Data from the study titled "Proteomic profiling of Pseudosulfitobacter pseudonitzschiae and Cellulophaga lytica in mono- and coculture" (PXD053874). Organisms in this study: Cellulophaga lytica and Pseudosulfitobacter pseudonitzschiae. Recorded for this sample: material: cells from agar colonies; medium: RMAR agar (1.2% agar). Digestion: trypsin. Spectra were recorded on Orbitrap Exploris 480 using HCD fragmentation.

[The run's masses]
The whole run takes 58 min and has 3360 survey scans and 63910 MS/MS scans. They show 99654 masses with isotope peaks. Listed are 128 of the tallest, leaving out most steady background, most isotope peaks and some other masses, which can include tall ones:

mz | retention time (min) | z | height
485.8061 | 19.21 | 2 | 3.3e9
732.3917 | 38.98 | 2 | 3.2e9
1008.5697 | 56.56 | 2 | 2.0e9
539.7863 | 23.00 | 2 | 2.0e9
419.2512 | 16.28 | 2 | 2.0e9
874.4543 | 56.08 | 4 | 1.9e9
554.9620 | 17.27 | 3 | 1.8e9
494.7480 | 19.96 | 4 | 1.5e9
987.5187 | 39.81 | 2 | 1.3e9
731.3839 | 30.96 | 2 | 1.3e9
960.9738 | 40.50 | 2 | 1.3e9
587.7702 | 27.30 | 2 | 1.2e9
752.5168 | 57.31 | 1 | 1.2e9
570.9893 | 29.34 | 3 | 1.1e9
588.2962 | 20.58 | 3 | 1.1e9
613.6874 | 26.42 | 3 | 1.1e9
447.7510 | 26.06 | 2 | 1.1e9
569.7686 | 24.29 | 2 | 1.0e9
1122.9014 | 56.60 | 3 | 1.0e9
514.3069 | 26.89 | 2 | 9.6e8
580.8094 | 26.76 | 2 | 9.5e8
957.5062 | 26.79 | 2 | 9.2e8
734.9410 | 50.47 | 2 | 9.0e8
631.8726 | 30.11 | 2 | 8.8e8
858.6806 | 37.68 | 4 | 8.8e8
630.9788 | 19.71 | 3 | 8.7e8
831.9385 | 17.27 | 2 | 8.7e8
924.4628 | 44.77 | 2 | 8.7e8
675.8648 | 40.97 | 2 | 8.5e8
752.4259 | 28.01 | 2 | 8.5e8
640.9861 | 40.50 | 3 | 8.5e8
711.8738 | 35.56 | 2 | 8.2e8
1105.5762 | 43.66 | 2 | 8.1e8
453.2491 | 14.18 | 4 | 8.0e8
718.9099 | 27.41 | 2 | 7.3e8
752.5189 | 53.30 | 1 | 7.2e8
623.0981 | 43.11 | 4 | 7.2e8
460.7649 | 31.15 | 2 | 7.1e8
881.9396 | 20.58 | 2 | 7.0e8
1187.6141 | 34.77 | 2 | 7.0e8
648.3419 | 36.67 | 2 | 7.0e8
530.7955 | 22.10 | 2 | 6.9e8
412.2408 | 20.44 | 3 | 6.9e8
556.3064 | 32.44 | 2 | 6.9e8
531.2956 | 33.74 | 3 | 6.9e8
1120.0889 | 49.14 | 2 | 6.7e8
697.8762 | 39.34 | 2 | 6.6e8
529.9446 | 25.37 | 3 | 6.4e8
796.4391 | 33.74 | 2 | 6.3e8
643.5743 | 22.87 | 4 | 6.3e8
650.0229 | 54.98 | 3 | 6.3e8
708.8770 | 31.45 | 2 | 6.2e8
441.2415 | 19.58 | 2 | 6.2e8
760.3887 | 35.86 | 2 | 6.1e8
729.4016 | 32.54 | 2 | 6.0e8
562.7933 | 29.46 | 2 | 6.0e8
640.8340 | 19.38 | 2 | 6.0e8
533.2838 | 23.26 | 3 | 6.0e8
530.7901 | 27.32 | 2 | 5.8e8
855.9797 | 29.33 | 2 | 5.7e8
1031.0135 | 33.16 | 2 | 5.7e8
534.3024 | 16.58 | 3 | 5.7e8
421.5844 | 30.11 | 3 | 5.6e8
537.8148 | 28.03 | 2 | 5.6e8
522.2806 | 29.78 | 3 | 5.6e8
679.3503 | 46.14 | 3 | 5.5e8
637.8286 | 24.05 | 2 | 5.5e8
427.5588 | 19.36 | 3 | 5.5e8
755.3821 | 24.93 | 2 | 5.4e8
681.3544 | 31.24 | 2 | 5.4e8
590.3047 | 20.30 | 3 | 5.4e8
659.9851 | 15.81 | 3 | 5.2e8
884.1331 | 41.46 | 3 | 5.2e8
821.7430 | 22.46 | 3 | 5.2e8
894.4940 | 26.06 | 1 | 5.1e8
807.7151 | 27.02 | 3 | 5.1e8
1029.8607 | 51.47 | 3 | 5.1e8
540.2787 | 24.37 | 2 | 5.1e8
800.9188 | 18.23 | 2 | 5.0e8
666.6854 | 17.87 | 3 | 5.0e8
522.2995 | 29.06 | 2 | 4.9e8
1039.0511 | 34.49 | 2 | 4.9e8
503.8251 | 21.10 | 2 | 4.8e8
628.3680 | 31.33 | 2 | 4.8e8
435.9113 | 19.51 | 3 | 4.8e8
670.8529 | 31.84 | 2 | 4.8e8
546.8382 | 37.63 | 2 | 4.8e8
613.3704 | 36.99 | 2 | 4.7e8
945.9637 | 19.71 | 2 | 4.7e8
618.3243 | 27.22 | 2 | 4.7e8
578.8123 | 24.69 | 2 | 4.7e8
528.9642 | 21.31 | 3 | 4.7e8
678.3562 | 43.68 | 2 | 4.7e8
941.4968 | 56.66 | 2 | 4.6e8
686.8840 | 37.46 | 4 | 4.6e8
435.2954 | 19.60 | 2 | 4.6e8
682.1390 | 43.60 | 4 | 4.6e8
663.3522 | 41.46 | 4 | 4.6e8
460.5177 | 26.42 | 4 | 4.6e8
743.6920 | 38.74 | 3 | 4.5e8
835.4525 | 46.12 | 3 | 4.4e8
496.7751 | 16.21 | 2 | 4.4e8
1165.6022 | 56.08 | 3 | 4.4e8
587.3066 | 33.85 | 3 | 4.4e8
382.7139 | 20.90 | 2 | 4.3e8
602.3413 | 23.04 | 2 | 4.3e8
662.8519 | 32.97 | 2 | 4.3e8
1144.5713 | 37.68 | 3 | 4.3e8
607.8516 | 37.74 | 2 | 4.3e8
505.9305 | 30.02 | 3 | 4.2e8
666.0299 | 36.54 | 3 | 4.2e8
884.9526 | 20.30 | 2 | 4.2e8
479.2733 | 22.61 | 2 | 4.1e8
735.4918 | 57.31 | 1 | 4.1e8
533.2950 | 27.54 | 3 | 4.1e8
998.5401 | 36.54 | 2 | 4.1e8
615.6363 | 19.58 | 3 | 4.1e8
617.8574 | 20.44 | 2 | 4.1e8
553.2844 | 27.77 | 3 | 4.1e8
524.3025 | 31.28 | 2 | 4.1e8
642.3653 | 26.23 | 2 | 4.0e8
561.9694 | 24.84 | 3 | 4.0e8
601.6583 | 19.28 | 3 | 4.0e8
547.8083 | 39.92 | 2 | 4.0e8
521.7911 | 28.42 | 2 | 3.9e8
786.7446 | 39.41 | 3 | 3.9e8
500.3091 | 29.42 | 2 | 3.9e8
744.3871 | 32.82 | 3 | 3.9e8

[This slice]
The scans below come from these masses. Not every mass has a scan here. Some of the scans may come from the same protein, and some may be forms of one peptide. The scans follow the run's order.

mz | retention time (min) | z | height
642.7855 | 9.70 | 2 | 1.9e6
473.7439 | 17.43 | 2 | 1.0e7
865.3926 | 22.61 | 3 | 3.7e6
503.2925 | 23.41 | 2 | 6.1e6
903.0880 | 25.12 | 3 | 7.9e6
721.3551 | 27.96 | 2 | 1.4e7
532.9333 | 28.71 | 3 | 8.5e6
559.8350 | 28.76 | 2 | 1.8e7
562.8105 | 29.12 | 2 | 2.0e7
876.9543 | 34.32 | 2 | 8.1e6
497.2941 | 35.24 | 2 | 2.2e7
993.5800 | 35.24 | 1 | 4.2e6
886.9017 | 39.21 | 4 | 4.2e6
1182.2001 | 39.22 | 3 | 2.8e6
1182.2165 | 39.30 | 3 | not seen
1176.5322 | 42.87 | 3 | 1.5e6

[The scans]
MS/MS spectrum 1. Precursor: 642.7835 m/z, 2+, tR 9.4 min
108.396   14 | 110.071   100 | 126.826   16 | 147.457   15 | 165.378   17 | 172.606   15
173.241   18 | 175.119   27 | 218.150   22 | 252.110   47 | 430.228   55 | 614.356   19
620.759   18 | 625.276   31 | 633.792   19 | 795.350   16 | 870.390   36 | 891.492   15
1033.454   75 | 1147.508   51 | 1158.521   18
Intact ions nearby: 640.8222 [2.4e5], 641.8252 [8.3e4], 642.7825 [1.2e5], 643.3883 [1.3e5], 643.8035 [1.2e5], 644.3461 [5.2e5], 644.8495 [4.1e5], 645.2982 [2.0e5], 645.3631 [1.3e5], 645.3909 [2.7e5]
Labelled peaks:
175.119	y1 +R
870.390	y8
1033.454	y9 +Y
1147.508	y10 +N
252.110	b2 +HN
795.350	y7-H2O
110.071	immonium H
Likeliest peptide: HNYGTYGSTER 90%

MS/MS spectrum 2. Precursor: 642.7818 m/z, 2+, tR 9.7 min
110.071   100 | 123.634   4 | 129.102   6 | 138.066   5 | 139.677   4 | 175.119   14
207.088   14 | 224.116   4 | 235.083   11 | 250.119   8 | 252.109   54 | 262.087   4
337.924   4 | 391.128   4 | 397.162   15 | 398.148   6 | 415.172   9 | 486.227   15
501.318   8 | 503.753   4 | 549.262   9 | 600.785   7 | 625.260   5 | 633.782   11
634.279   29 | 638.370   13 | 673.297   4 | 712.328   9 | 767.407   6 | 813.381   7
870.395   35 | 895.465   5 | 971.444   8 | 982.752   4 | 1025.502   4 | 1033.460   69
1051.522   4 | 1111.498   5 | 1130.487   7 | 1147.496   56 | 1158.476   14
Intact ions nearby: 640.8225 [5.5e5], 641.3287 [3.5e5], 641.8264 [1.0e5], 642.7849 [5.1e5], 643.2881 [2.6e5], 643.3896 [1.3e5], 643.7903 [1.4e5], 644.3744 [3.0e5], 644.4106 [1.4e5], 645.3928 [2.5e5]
The same precursor as scan 1 and at about the same time. Recurring here: scan 1's b2, y1, y8, y9 and y10.
Labelled peaks:
175.119	y1 +R
549.262	y5
712.328	y6 +Y
813.381	y7 +T
870.395	y8 +G
1033.460	y9 +Y
1147.496	y10 +N
252.109	b2 +HN
415.172	b3 +Y
397.162	b7++
1130.487	y10-NH3
235.083	b2-NH3
398.148	b3-NH3
224.116	a2
633.782	precursor-H2O++
634.279	precursor-NH3++
110.071	immonium H
Likeliest peptide: HNYGTYGSTER 90%

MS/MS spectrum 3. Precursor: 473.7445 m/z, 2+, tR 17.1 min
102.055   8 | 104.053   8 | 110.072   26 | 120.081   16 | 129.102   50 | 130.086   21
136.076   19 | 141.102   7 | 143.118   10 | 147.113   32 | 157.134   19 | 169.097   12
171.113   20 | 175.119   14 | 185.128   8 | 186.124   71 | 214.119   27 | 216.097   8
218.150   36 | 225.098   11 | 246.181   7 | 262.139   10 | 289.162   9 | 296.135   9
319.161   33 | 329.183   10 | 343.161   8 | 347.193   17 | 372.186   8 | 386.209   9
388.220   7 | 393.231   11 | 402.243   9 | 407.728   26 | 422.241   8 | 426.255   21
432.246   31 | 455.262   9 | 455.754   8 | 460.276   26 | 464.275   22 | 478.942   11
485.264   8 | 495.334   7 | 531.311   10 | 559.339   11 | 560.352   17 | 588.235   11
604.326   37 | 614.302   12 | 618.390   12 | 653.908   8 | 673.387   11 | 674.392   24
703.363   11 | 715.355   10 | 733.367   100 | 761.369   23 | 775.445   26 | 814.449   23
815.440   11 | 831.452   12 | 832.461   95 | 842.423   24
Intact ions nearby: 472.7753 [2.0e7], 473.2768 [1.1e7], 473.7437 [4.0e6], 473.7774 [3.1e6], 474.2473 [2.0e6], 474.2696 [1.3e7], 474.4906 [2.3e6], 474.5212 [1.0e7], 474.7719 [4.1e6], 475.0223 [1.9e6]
Labelled peaks:
175.119	y1 +R
289.162	y2 +N
402.243	y3 +I
604.326	y5 +MA
733.367	y6 +E
214.119	b2 +NV
343.161	b3 +E
715.355	y6-H2O
186.124	a2
102.055	immonium E
104.053	immonium M
Likeliest peptide: NVEMAINR 98%
Further peaks fit a co-eluting peptide: LGTNVIEAK/2 at m/z 472.77, with y1 147.113, b2 171.113, y2 218.150, y3 347.193, y4 460.276, y6 673.387, y8 831.452

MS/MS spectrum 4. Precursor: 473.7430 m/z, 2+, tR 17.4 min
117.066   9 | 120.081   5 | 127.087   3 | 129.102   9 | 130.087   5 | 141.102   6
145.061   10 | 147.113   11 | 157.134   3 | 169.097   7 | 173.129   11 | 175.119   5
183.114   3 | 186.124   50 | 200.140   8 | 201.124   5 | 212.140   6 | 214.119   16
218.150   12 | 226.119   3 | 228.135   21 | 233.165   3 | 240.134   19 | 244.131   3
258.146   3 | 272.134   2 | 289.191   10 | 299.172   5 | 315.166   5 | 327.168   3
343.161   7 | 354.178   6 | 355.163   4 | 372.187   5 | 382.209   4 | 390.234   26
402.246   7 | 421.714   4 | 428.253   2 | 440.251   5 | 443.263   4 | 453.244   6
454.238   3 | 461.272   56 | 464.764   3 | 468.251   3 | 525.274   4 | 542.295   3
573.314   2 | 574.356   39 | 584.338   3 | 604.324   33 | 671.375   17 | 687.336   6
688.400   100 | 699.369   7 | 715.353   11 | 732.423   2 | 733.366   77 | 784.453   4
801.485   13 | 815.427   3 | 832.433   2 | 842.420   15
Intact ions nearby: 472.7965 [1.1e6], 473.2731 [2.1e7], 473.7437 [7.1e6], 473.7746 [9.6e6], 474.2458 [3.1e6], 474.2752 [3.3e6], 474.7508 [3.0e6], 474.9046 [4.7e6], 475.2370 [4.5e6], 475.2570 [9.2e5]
Same precursor as scan 3 and at about the same time. Shared peaks include that scan's b2, b3, y1, y3, y5 and y6.
Labelled peaks:
175.119	y1 +R
402.246	y3 +IN
604.324	y5 +MA
733.366	y6 +E
832.433	y7 +V
214.119	b2 +NV
343.161	b3 +E
272.134	y2-NH3
715.353	y6-H2O
186.124	a2
315.166	a3
299.172	internal-AIN
Likeliest peptide: NVEMAINR 99%
Further peaks fit a co-eluting peptide: GSINLATAAK/2 at m/z 473.27, with b2 145.061, y1 147.113, y2 218.150, b3 258.146, b4 372.187, y4 390.234, y5 461.272, y6 574.356, y7 688.400, y8 801.485

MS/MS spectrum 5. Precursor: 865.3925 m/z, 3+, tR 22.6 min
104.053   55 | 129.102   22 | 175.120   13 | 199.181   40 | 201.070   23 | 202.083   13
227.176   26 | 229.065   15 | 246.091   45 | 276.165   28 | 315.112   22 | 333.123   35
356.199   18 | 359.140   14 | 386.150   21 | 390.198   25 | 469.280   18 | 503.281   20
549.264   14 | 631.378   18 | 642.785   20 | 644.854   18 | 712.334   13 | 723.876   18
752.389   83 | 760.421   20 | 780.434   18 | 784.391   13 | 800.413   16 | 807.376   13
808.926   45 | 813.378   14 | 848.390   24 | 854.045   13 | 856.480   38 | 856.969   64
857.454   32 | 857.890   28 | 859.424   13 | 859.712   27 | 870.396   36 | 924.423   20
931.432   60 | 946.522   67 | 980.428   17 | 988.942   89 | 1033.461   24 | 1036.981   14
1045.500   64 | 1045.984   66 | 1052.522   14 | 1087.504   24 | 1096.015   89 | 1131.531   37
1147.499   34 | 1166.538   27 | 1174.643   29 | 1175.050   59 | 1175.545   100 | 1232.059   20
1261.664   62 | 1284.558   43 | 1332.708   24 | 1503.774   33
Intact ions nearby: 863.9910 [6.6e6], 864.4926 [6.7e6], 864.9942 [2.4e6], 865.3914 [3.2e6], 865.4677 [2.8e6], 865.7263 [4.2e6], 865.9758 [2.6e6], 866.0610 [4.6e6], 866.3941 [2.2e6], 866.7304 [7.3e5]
Relative to scan 1, the neutral mass is about 1309.60 Da heavier. The peaks in common include scan 1's y1, y8, y9 and y10.
Labelled peaks:
175.120	y1 +R
549.264	y5
712.334	y6 +Y
813.378	y7 +T
870.396	y8 +G
1033.461	y9 +Y
1147.499	y10 +N
1284.558	y11 +H
642.785	y11++
807.376	y14++ +NSK
857.890	y15++ +T
931.432	y16++ +F
988.942	y17++ +D
1045.500	y18++ +L
1096.015	y19++ +T
1131.531	y20++ +A
1175.050	y21++ +S
1232.059	y22++ +N
246.091	b2 +MN
333.123	b3 +S
980.428	y17-NH3++
1036.981	y18-NH3++
1087.504	y19-NH3++
1166.538	y21-NH3++
229.065	b2-NH3
315.112	b3-H2O
386.150	b4-H2O
859.712	precursor-NH3+++
202.083	internal-NS
104.053	immonium M
1175.545	y21++ isotope
Likeliest peptide: MNSATLDFTNSKHNYGTYGSTER 99%

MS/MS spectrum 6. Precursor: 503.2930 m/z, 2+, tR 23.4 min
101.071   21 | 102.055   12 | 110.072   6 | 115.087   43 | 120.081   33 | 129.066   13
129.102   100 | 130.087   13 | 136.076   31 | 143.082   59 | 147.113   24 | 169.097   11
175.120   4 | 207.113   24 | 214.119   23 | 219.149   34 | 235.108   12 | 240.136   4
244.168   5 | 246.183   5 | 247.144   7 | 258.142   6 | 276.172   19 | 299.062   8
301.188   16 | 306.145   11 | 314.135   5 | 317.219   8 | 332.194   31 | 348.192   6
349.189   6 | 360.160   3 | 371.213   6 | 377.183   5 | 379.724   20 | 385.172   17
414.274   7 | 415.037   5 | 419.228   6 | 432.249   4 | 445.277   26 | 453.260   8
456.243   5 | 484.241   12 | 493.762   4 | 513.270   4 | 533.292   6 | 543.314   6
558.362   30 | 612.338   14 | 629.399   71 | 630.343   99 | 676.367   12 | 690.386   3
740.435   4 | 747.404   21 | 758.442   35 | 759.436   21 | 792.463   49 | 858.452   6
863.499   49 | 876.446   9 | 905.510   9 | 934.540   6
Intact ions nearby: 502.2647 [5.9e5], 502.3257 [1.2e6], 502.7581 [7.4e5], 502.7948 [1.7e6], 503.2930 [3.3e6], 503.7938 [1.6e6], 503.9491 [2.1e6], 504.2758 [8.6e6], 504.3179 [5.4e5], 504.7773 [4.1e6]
Labelled peaks:
147.113	y1 +K
332.194	y3 +GQ
445.277	y4 +I
558.362	y5 +L
629.399	y6 +A
792.463	y7 +Y
863.499	y8 +A
432.249	y8++
934.540	y9 +A
143.082	b2 +AA
214.119	b3 +A
377.183	b4 +Y
129.102	y1-H2O
130.087	y1-NH3
258.142	y2-NH3
115.087	a2
349.189	a4
306.145	internal-AAY
348.192	internal-YAL
419.228	internal-AYAL
101.071	immonium Q
136.076	immonium Y
Likeliest peptide: AAAYALIGQK 99%

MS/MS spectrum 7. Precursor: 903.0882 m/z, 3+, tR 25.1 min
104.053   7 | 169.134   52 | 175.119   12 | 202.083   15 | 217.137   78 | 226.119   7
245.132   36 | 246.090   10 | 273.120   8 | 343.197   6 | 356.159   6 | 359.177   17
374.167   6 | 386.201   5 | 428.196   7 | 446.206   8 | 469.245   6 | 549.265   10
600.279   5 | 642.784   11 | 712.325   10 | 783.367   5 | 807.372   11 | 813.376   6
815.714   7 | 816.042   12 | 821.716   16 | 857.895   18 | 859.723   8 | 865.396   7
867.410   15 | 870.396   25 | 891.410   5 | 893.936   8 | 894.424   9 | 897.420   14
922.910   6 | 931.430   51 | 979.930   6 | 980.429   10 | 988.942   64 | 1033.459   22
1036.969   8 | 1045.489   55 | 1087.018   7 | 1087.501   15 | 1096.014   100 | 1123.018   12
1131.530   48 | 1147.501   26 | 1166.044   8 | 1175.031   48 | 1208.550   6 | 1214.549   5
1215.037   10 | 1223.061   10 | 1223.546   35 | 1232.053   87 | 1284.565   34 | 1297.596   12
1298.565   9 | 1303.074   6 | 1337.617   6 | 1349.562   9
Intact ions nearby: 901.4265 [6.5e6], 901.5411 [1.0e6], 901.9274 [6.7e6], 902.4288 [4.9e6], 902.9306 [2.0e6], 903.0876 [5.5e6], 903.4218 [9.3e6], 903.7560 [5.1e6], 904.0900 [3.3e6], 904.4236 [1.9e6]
Against scan 5, this peptide measures about 113.09 Da heavier. Recurring here: that scan's y15++, y16++, y17++, y18++, y19++, y20++, y21++ and y22++. Shifted by that mass: scan 5's b2 to 359.177 (b3 here), b3 to 446.206 (b4 here).
Labelled peaks:
175.119	y1 +R
549.265	y5
712.325	y6 +Y
813.376	y7 +T
870.396	y8 +G
1033.459	y9 +Y
1147.501	y10 +N
1284.565	y11 +H
642.784	y11++
807.372	y14++ +NSK
857.895	y15++ +T
931.430	y16++ +F
988.942	y17++ +D
1045.489	y18++ +L
1096.014	y19++ +T
1131.530	y20++ +A
1175.031	y21++ +S
1232.053	y22++ +N
821.716	y22+++
1297.596	y23++ +M
865.396	y23+++
245.132	b2 +LM
359.177	b3 +N
446.206	b4 +S
1208.550	b11
922.910	y16-NH3++
979.930	y17-H2O++
980.429	y17-NH3++
1036.969	y18-NH3++
1087.501	y19-NH3++
1123.018	y20-NH3++
1166.044	y21-H2O++
1223.061	y22-H2O++
1223.546	y22-NH3++
428.196	b4-H2O
600.279	b6-H2O
217.137	a2
897.420	precursor-NH3+++
202.083	internal-NS
246.090	internal-MN
273.120	internal-NSA
374.167	internal-NSAT
104.053	immonium M
Likeliest peptide: LMNSATLDFTNSKHNYGTYGSTER 99%

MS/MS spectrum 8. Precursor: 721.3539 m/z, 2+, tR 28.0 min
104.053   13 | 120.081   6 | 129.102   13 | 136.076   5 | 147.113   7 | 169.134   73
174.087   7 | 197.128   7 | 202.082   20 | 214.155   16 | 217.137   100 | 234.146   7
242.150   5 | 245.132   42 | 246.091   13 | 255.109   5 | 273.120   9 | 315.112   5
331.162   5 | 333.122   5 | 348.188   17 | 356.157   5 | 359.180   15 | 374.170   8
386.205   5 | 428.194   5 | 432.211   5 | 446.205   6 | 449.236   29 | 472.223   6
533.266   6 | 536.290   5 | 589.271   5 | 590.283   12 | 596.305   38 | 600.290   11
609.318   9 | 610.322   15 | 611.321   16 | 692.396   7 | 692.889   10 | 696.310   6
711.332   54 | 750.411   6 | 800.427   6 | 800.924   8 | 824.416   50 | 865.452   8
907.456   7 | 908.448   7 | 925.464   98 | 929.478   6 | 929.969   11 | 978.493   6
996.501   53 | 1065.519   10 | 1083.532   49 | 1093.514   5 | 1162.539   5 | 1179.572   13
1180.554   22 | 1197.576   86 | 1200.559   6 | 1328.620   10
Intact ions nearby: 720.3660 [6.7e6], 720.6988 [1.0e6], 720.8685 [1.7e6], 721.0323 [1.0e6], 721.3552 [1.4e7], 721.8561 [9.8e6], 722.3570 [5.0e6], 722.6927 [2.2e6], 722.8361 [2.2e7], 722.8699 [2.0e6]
Relative to scan 7, the neutral mass is about 1265.55 Da lighter. The peaks in common include scan 7's b2, b3 and b4.
Labelled peaks:
147.113	y1 +K
234.146	y2 +S
348.188	y3 +N
449.236	y4 +T
596.305	y5 +F
711.332	y6 +D
824.416	y7 +L
925.464	y8 +T
996.501	y9 +A
1083.532	y10 +S
1197.576	y11 +N
1328.620	y12 +M
245.132	b2 +LM
359.180	b3 +N
446.205	b4 +S
129.102	y1-H2O
331.162	y3-NH3
432.211	y4-NH3
907.456	y8-H2O
978.493	y9-H2O
1065.519	y10-H2O
533.266	y10-H2O++
1179.572	y11-H2O
1180.554	y11-NH3
590.283	y11-H2O++
428.194	b4-H2O
217.137	a2
174.087	internal-NS-CO
202.082	internal-NS
246.091	internal-MN
255.109	internal-NSA-H2O
273.120	internal-NSA
315.112	internal-MNS-H2O
333.122	internal-MNS
374.170	internal-NSAT
104.053	immonium M
120.081	immonium F
Likeliest peptide: LMNSATLDFTNSK 99%

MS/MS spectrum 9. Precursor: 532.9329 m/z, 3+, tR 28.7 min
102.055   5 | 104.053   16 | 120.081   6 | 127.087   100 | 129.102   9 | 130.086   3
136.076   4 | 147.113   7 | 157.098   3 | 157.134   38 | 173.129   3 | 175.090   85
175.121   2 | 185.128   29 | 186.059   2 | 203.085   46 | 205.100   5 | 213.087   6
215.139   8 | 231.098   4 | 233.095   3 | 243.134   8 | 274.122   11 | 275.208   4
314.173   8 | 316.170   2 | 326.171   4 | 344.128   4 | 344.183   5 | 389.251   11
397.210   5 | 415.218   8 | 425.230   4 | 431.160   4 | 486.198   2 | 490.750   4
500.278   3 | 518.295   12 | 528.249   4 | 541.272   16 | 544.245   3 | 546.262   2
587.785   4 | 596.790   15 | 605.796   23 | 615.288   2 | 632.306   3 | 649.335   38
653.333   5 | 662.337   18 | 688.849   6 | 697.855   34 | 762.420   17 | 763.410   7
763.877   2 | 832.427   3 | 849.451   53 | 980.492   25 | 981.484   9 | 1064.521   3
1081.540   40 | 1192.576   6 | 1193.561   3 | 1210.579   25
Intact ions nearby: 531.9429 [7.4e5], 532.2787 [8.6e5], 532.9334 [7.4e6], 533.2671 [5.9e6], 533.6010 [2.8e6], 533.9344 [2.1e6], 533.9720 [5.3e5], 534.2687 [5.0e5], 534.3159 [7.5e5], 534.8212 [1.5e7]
Labelled peaks:
147.113	y1 +K
275.208	y2 +K
389.251	y3 +N
518.295	y4 +E
649.335	y5 +M
762.420	y6 +I
849.451	y7 +S
425.230	y7++
980.492	y8 +M
490.750	y8++
1081.540	y9 +T
541.272	y9++
1210.579	y10 +E
605.796	y10++
662.337	y11++ +L
697.855	y12++ +A
203.085	b2 +AM
274.122	b3 +A
129.102	y1-H2O
130.086	y1-NH3
632.306	y5-NH3
832.427	y7-NH3
1064.521	y9-NH3
1192.576	y10-H2O
1193.561	y10-NH3
596.790	y10-H2O++
653.333	y11-H2O++
688.849	y12-H2O++
175.090	a2
157.134	internal-AL-CO
185.128	internal-AL
205.100	internal-TM-CO
213.087	internal-ET-H2O
215.139	internal-LE-CO
231.098	internal-ET
233.095	internal-TM
243.134	internal-LE
314.173	internal-ALE
316.170	internal-MAL
326.171	internal-LET-H2O
344.183	internal-LET
415.218	internal-ALET
102.055	immonium E
104.053	immonium M
Likeliest peptide: AMALETMSIMENKK 99%

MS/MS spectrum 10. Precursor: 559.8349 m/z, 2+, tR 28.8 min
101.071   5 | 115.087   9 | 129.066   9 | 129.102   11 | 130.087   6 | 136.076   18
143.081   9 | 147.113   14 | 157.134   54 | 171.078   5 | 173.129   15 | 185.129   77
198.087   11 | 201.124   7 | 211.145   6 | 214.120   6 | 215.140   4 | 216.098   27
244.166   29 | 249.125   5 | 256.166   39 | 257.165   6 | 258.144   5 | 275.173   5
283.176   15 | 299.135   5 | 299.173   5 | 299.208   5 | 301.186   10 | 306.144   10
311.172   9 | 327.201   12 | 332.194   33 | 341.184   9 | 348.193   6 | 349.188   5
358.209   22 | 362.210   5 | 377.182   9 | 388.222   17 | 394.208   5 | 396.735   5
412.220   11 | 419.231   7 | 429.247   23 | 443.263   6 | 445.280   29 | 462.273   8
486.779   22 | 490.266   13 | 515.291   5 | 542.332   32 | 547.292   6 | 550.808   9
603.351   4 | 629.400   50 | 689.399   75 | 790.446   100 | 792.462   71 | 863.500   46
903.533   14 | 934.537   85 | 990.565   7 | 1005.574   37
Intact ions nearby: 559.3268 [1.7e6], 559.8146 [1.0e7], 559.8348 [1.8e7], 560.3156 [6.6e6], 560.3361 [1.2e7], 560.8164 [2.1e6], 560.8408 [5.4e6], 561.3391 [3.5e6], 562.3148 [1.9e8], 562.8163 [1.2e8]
Relative to scan 6, this peptide measures about 113.08 Da heavier. Recurring here: that scan's y1, y3, y4, y6, y7, y8 and y9. Moved by the same mass: scan 6's b2 to 256.166 (b3 here), b3 to 327.201 (b4 here), b4 to 490.266 (b5 here).
Labelled peaks:
147.113	y1 +K
275.173	y2 +Q
332.194	y3 +G
445.280	y4 +I
629.400	y6 +AL
792.462	y7 +Y
396.735	y7++
863.500	y8 +A
934.537	y9 +A
1005.574	y10 +A
185.129	b2 +LA
256.166	b3 +A
327.201	b4 +A
490.266	b5 +Y
129.102	y1-H2O
130.087	y1-NH3
258.144	y2-NH3
388.222	y7-NH3++
157.134	a2
299.208	a4
462.273	a5
115.087	internal-AA-CO
143.081	internal-AA
214.120	internal-AAA
299.173	internal-IGQ
306.144	internal-AAY
348.193	internal-YAL
377.182	internal-AAAY
419.231	internal-AYAL
101.071	immonium Q
136.076	immonium Y
Likeliest peptide: LAAAYALIGQK 99%

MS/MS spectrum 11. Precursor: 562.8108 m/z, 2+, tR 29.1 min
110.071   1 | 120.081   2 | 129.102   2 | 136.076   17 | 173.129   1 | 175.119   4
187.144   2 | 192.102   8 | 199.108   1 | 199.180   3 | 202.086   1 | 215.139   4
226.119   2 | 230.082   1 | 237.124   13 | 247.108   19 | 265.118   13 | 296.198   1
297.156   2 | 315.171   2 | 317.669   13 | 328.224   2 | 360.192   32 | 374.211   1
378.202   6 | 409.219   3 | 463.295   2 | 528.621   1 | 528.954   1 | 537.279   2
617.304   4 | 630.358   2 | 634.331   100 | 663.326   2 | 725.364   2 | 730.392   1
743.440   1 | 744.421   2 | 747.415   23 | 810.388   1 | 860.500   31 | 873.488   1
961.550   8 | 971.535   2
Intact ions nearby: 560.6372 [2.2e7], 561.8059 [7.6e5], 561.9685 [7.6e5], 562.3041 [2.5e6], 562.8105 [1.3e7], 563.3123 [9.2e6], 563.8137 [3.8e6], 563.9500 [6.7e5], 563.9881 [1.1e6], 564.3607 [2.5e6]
Labelled peaks:
175.119	y1 +R
409.219	y3 +AY
537.279	y4 +Q
634.331	y5 +P
317.669	y5++
747.415	y6 +L
374.211	y6++
860.500	y7 +L
961.550	y8 +T
265.118	b2 +YT
378.202	b3 +L
617.304	y5-NH3
730.392	y6-NH3
247.108	b2-H2O
360.192	b3-H2O
237.124	a2
187.144	internal-TL-CO
215.139	internal-TL
226.119	internal-PQ
297.156	internal-PQA
328.224	internal-TLL
136.076	immonium Y
Likeliest peptide: YTLLPQAYR 99%

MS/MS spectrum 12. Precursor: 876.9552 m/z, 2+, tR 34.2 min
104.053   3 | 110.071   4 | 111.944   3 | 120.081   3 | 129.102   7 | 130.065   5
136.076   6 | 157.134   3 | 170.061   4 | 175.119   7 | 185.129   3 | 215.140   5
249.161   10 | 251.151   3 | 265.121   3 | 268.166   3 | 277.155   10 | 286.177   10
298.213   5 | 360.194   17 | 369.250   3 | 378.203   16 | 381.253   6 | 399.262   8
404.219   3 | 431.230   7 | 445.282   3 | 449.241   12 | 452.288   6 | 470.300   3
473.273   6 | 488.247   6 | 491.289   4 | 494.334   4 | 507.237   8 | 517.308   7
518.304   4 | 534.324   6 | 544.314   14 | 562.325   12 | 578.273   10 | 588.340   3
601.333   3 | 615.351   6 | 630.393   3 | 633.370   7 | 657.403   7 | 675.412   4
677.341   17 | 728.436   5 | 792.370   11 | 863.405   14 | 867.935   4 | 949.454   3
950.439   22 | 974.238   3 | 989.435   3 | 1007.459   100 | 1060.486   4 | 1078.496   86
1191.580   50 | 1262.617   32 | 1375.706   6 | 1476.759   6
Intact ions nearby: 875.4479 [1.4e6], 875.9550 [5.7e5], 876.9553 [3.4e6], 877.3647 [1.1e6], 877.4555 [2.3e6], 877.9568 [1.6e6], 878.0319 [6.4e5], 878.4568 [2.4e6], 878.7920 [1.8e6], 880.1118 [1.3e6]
Labelled peaks:
175.119	y1 +R
507.237	y4 +SMN
578.273	y5 +A
677.341	y6 +V
792.370	y7 +D
863.405	y8 +A
950.439	y9 +S
1007.459	y10 +G
1078.496	y11 +A
1191.580	y12 +L
1262.617	y13 +A
1375.706	y14 +L
1476.759	y15 +T
277.155	b2 +LY
378.203	b3 +T
491.289	b4 +L
562.325	b5 +A
675.412	b6 +L
1060.486	y11-H2O
360.194	b3-H2O
473.273	b4-H2O
544.314	b5-H2O
657.403	b6-H2O
728.436	b7-H2O
249.161	a2
157.134	internal-LA-CO
185.129	internal-LA
215.140	internal-TL
265.121	internal-YT
268.166	internal-TLA-H2O
286.177	internal-TLA
298.213	internal-LAL
369.250	internal-LALA
399.262	internal-TLAL
449.241	internal-YTLA
104.053	immonium M
136.076	immonium Y
Likeliest peptide: LYTLALAGSADVASMNR 99%

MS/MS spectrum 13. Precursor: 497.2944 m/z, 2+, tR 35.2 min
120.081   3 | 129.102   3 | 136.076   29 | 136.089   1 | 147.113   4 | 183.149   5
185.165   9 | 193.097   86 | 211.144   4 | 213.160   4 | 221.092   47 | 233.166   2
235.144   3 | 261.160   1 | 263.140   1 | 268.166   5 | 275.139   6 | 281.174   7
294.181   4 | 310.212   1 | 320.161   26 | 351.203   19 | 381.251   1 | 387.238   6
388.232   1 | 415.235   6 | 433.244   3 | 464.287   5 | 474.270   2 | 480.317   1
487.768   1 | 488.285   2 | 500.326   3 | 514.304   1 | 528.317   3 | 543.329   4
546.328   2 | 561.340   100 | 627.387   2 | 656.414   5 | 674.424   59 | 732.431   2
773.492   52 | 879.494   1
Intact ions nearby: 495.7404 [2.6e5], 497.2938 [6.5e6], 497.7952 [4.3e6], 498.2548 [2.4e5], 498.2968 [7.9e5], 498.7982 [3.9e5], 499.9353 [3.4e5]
Labelled peaks:
147.113	y1 +K
294.181	y2 +F
351.203	y3 +G
464.287	y4 +I
561.340	y5 +P
281.174	y5++
674.424	y6 +L
773.492	y7 +V
221.092	b2 +GY
320.161	b3 +V
433.244	b4 +L
129.102	y1-H2O
415.235	b4-H2O
193.097	a2
488.285	precursor-H2O++
183.149	internal-LP-CO
185.165	internal-VL-CO
211.144	internal-LP
213.160	internal-VL
235.144	internal-YV-CO
263.140	internal-YV
268.166	internal-PIG
310.212	internal-VLP
381.251	internal-LPIG
120.081	immonium F
136.076	immonium Y
Likeliest peptide: GYVLPIGFK 99%

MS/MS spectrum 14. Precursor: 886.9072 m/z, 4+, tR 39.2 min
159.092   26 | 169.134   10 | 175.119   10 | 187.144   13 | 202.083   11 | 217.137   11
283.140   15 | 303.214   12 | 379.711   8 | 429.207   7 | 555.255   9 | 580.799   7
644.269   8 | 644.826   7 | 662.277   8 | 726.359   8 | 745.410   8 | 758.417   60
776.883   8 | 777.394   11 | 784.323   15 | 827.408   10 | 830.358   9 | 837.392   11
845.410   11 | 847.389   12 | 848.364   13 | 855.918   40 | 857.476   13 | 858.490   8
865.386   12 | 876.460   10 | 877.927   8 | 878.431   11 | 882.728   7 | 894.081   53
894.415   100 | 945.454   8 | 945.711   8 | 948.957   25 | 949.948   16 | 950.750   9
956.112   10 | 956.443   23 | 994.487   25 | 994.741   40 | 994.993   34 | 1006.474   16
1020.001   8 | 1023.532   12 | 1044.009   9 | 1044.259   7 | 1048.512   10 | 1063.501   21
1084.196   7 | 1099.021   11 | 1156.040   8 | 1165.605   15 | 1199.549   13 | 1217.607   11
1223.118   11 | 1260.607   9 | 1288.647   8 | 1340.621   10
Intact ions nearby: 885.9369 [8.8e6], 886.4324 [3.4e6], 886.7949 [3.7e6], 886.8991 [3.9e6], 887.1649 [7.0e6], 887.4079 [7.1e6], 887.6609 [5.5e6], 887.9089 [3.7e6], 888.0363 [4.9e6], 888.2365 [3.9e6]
Labelled peaks:
175.119	y1 +R
303.214	y2 +K
876.460	y7
1023.532	y8 +F
580.799	y9++ +H
1217.607	y10 +G
1288.647	y11 +A
644.826	y11++
726.359	y12++ +Y
776.883	y13++ +T
827.408	y14++ +T
855.918	y15++ +G
948.957	y16++ +W
1006.474	y17++ +D
1063.501	y18++ +N
1099.021	y19++ +A
1156.040	y20++ +N
1199.549	y21++ +S
1340.621	y24++ +PGQ
894.081	y24+++
956.112	y25+++ +W
202.083	b2 +SN
429.207	b5 +GGL
865.386	b8 +SYW
662.277	b7-NH3
848.364	b8-NH3
837.392	a8
283.140	internal-PGQ
555.255	internal-PGQSNA
159.092	immonium W
894.415	y24+++ isotope
956.443	y25+++ isotope
Likeliest peptide: SNGGLSYWPGQSNANDWGTTYAGHFMLEAEKR 99%

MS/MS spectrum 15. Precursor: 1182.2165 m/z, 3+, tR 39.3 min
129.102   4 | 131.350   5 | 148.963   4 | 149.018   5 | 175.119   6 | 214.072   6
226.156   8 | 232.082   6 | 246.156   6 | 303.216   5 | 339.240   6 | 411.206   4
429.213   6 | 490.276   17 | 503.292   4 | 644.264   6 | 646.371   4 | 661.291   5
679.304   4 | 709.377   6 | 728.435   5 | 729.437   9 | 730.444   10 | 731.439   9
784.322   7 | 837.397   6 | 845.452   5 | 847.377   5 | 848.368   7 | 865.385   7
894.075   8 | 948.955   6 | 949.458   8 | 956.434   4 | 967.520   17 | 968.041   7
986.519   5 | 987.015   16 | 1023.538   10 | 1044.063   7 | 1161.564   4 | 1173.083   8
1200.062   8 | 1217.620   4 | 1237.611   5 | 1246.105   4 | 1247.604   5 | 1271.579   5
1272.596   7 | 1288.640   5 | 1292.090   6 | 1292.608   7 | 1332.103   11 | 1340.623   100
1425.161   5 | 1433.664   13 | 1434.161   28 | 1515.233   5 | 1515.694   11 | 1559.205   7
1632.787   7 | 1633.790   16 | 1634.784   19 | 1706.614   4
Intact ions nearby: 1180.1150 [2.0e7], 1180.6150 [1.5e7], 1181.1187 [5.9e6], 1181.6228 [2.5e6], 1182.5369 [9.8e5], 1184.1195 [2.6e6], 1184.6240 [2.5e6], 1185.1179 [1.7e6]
Same neutral mass as scan 14, at another charge and at about the same time. Recurring here: scan 14's b8, y1, y2, y8, y10, y11, y16++ and y24++.
Labelled peaks:
175.119	y1 +R
303.216	y2 +K
503.292	y4 +AE
1023.538	y8
1217.620	y10 +GH
1288.640	y11 +A
948.955	y16++
1292.090	y23++
1340.623	y24++ +P
1433.664	y25++ +W
429.213	b5
679.304	b7 +SY
865.385	b8 +W
1332.103	y24-NH3++
1425.161	y25-NH3++
411.206	b5-H2O
661.291	b7-H2O
847.377	b8-H2O
848.368	b8-NH3
949.458	y16++ isotope
1434.161	y25++ isotope
Likeliest peptide: SNGGLSYWPGQSNANDWGTTYAGHFMLEAEKR 90%

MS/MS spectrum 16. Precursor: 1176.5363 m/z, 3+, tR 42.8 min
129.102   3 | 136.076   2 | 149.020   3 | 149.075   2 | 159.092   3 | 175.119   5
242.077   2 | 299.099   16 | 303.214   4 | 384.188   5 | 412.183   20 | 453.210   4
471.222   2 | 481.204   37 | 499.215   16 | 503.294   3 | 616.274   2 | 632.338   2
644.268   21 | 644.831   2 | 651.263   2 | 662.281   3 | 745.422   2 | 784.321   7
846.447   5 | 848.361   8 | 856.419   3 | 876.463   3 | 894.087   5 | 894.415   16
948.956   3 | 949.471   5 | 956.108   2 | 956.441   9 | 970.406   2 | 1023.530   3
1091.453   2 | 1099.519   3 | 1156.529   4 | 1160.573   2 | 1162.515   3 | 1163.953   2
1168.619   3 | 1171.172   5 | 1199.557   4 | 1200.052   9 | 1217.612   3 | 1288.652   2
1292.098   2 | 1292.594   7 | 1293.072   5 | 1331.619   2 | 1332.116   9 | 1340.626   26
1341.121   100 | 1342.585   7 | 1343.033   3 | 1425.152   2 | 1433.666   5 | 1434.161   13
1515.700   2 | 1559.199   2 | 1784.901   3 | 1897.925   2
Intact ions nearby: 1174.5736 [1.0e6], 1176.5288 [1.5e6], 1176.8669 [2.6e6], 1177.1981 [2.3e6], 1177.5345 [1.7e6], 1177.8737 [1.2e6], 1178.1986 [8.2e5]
Compared with scan 14, this peptide measures about 17.01 Da lighter. Shared peaks include that scan's y7, y8, y10, y11, y11++, y16++, y21++ and y24++. Moved by the same mass: scan 14's b5 to 412.183, b8 to 848.361.
Labelled peaks:
175.119	y1 +R
303.214	y2 +K
503.294	y4 +AE
632.338	y5 +E
745.422	y6 +L
876.463	y7 +M
1023.530	y8 +F
1217.612	y10 +GH
1288.652	y11 +A
644.831	y11++
948.956	y16++
1199.557	y21++
1292.098	y23++ +GQ
1340.626	y24++ +P
1433.666	y25++ +W
242.077	b3 +SN[-17.0265]G
299.099	b4 +G
412.183	b5 +L
499.215	b6 +S
662.281	b7 +Y
848.361	b8 +W
1331.619	y24-H2O++
1332.116	y24-NH3++
1425.152	y25-NH3++
481.204	b6-H2O
644.268	b7-H2O
384.188	a5
471.222	a6
136.076	immonium Y
159.092	immonium W
1200.052	y21++ isotope
1434.161	y25++ isotope
Likeliest peptide: SN[-17.0265]GGLSYWPGQSNANDWGTTYAGHFMLEAEKR 70%

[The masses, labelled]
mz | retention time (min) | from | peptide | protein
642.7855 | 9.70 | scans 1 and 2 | HNYGTYGSTER | Alpha-2-macroglobulin domain protein (F0RFK4)
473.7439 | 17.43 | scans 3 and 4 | NVEMAINR | Alpha-2-macroglobulin domain protein (F0RFK4)
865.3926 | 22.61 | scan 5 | MNSATLDFTNSKHNYGTYGSTER | Alpha-2-macroglobulin domain protein (F0RFK4)
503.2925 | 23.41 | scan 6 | AAAYALIGQK | Alpha-2-macroglobulin domain protein (F0RFK4)
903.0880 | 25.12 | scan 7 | LMNSATLDFTNSKHNYGTYGSTER | Alpha-2-macroglobulin domain protein (F0RFK4)
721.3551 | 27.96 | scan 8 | LMNSATLDFTNSK | Alpha-2-macroglobulin domain protein (F0RFK4)
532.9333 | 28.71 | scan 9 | AMALETMSIMENKK | Alpha-2-macroglobulin domain protein (F0RFK4)
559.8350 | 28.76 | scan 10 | LAAAYALIGQK | Alpha-2-macroglobulin domain protein (F0RFK4)
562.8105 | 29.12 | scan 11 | YTLLPQAYR | Alpha-2-macroglobulin domain protein (F0RFK4)
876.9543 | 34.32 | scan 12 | LYTLALAGSADVASMNR | Alpha-2-macroglobulin domain protein (F0RFK4)
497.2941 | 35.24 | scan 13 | GYVLPIGFK | Alpha-2-macroglobulin domain protein (F0RFK4)
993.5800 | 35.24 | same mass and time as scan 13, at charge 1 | GYVLPIGFK | Alpha-2-macroglobulin domain protein (F0RFK4)
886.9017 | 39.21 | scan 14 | SNGGLSYWPGQSNANDWGTTYAGHFMLEAEKR | Alpha-2-macroglobulin domain protein (F0RFK4)
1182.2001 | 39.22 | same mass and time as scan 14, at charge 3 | SNGGLSYWPGQSNANDWGTTYAGHFMLEAEKR | Alpha-2-macroglobulin domain protein (F0RFK4)
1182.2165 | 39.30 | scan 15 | SNGGLSYWPGQSNANDWGTTYAGHFMLEAEKR | Alpha-2-macroglobulin domain protein (F0RFK4)
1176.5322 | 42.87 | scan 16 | SN[-17.0265]GGLSYWPGQSNANDWGTTYAGHFMLEAEKR (uncertain) | Alpha-2-macroglobulin domain protein (F0RFK4), if the peptide is right

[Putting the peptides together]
- Scans 1, 2, 3, 4, 5, 6, 7, 8, 9, 10, 11, 12, 13, 14 and 15: 12 peptides of Alpha-2-macroglobulin domain protein (Celly_1124, F0RFK4). These scans cover residues 1425-1432, 1439-1479, 1499-1524, 1539-1549, 1555-1578 and 1581-1594 of its 1836 residues. Scan 16 may belong here too.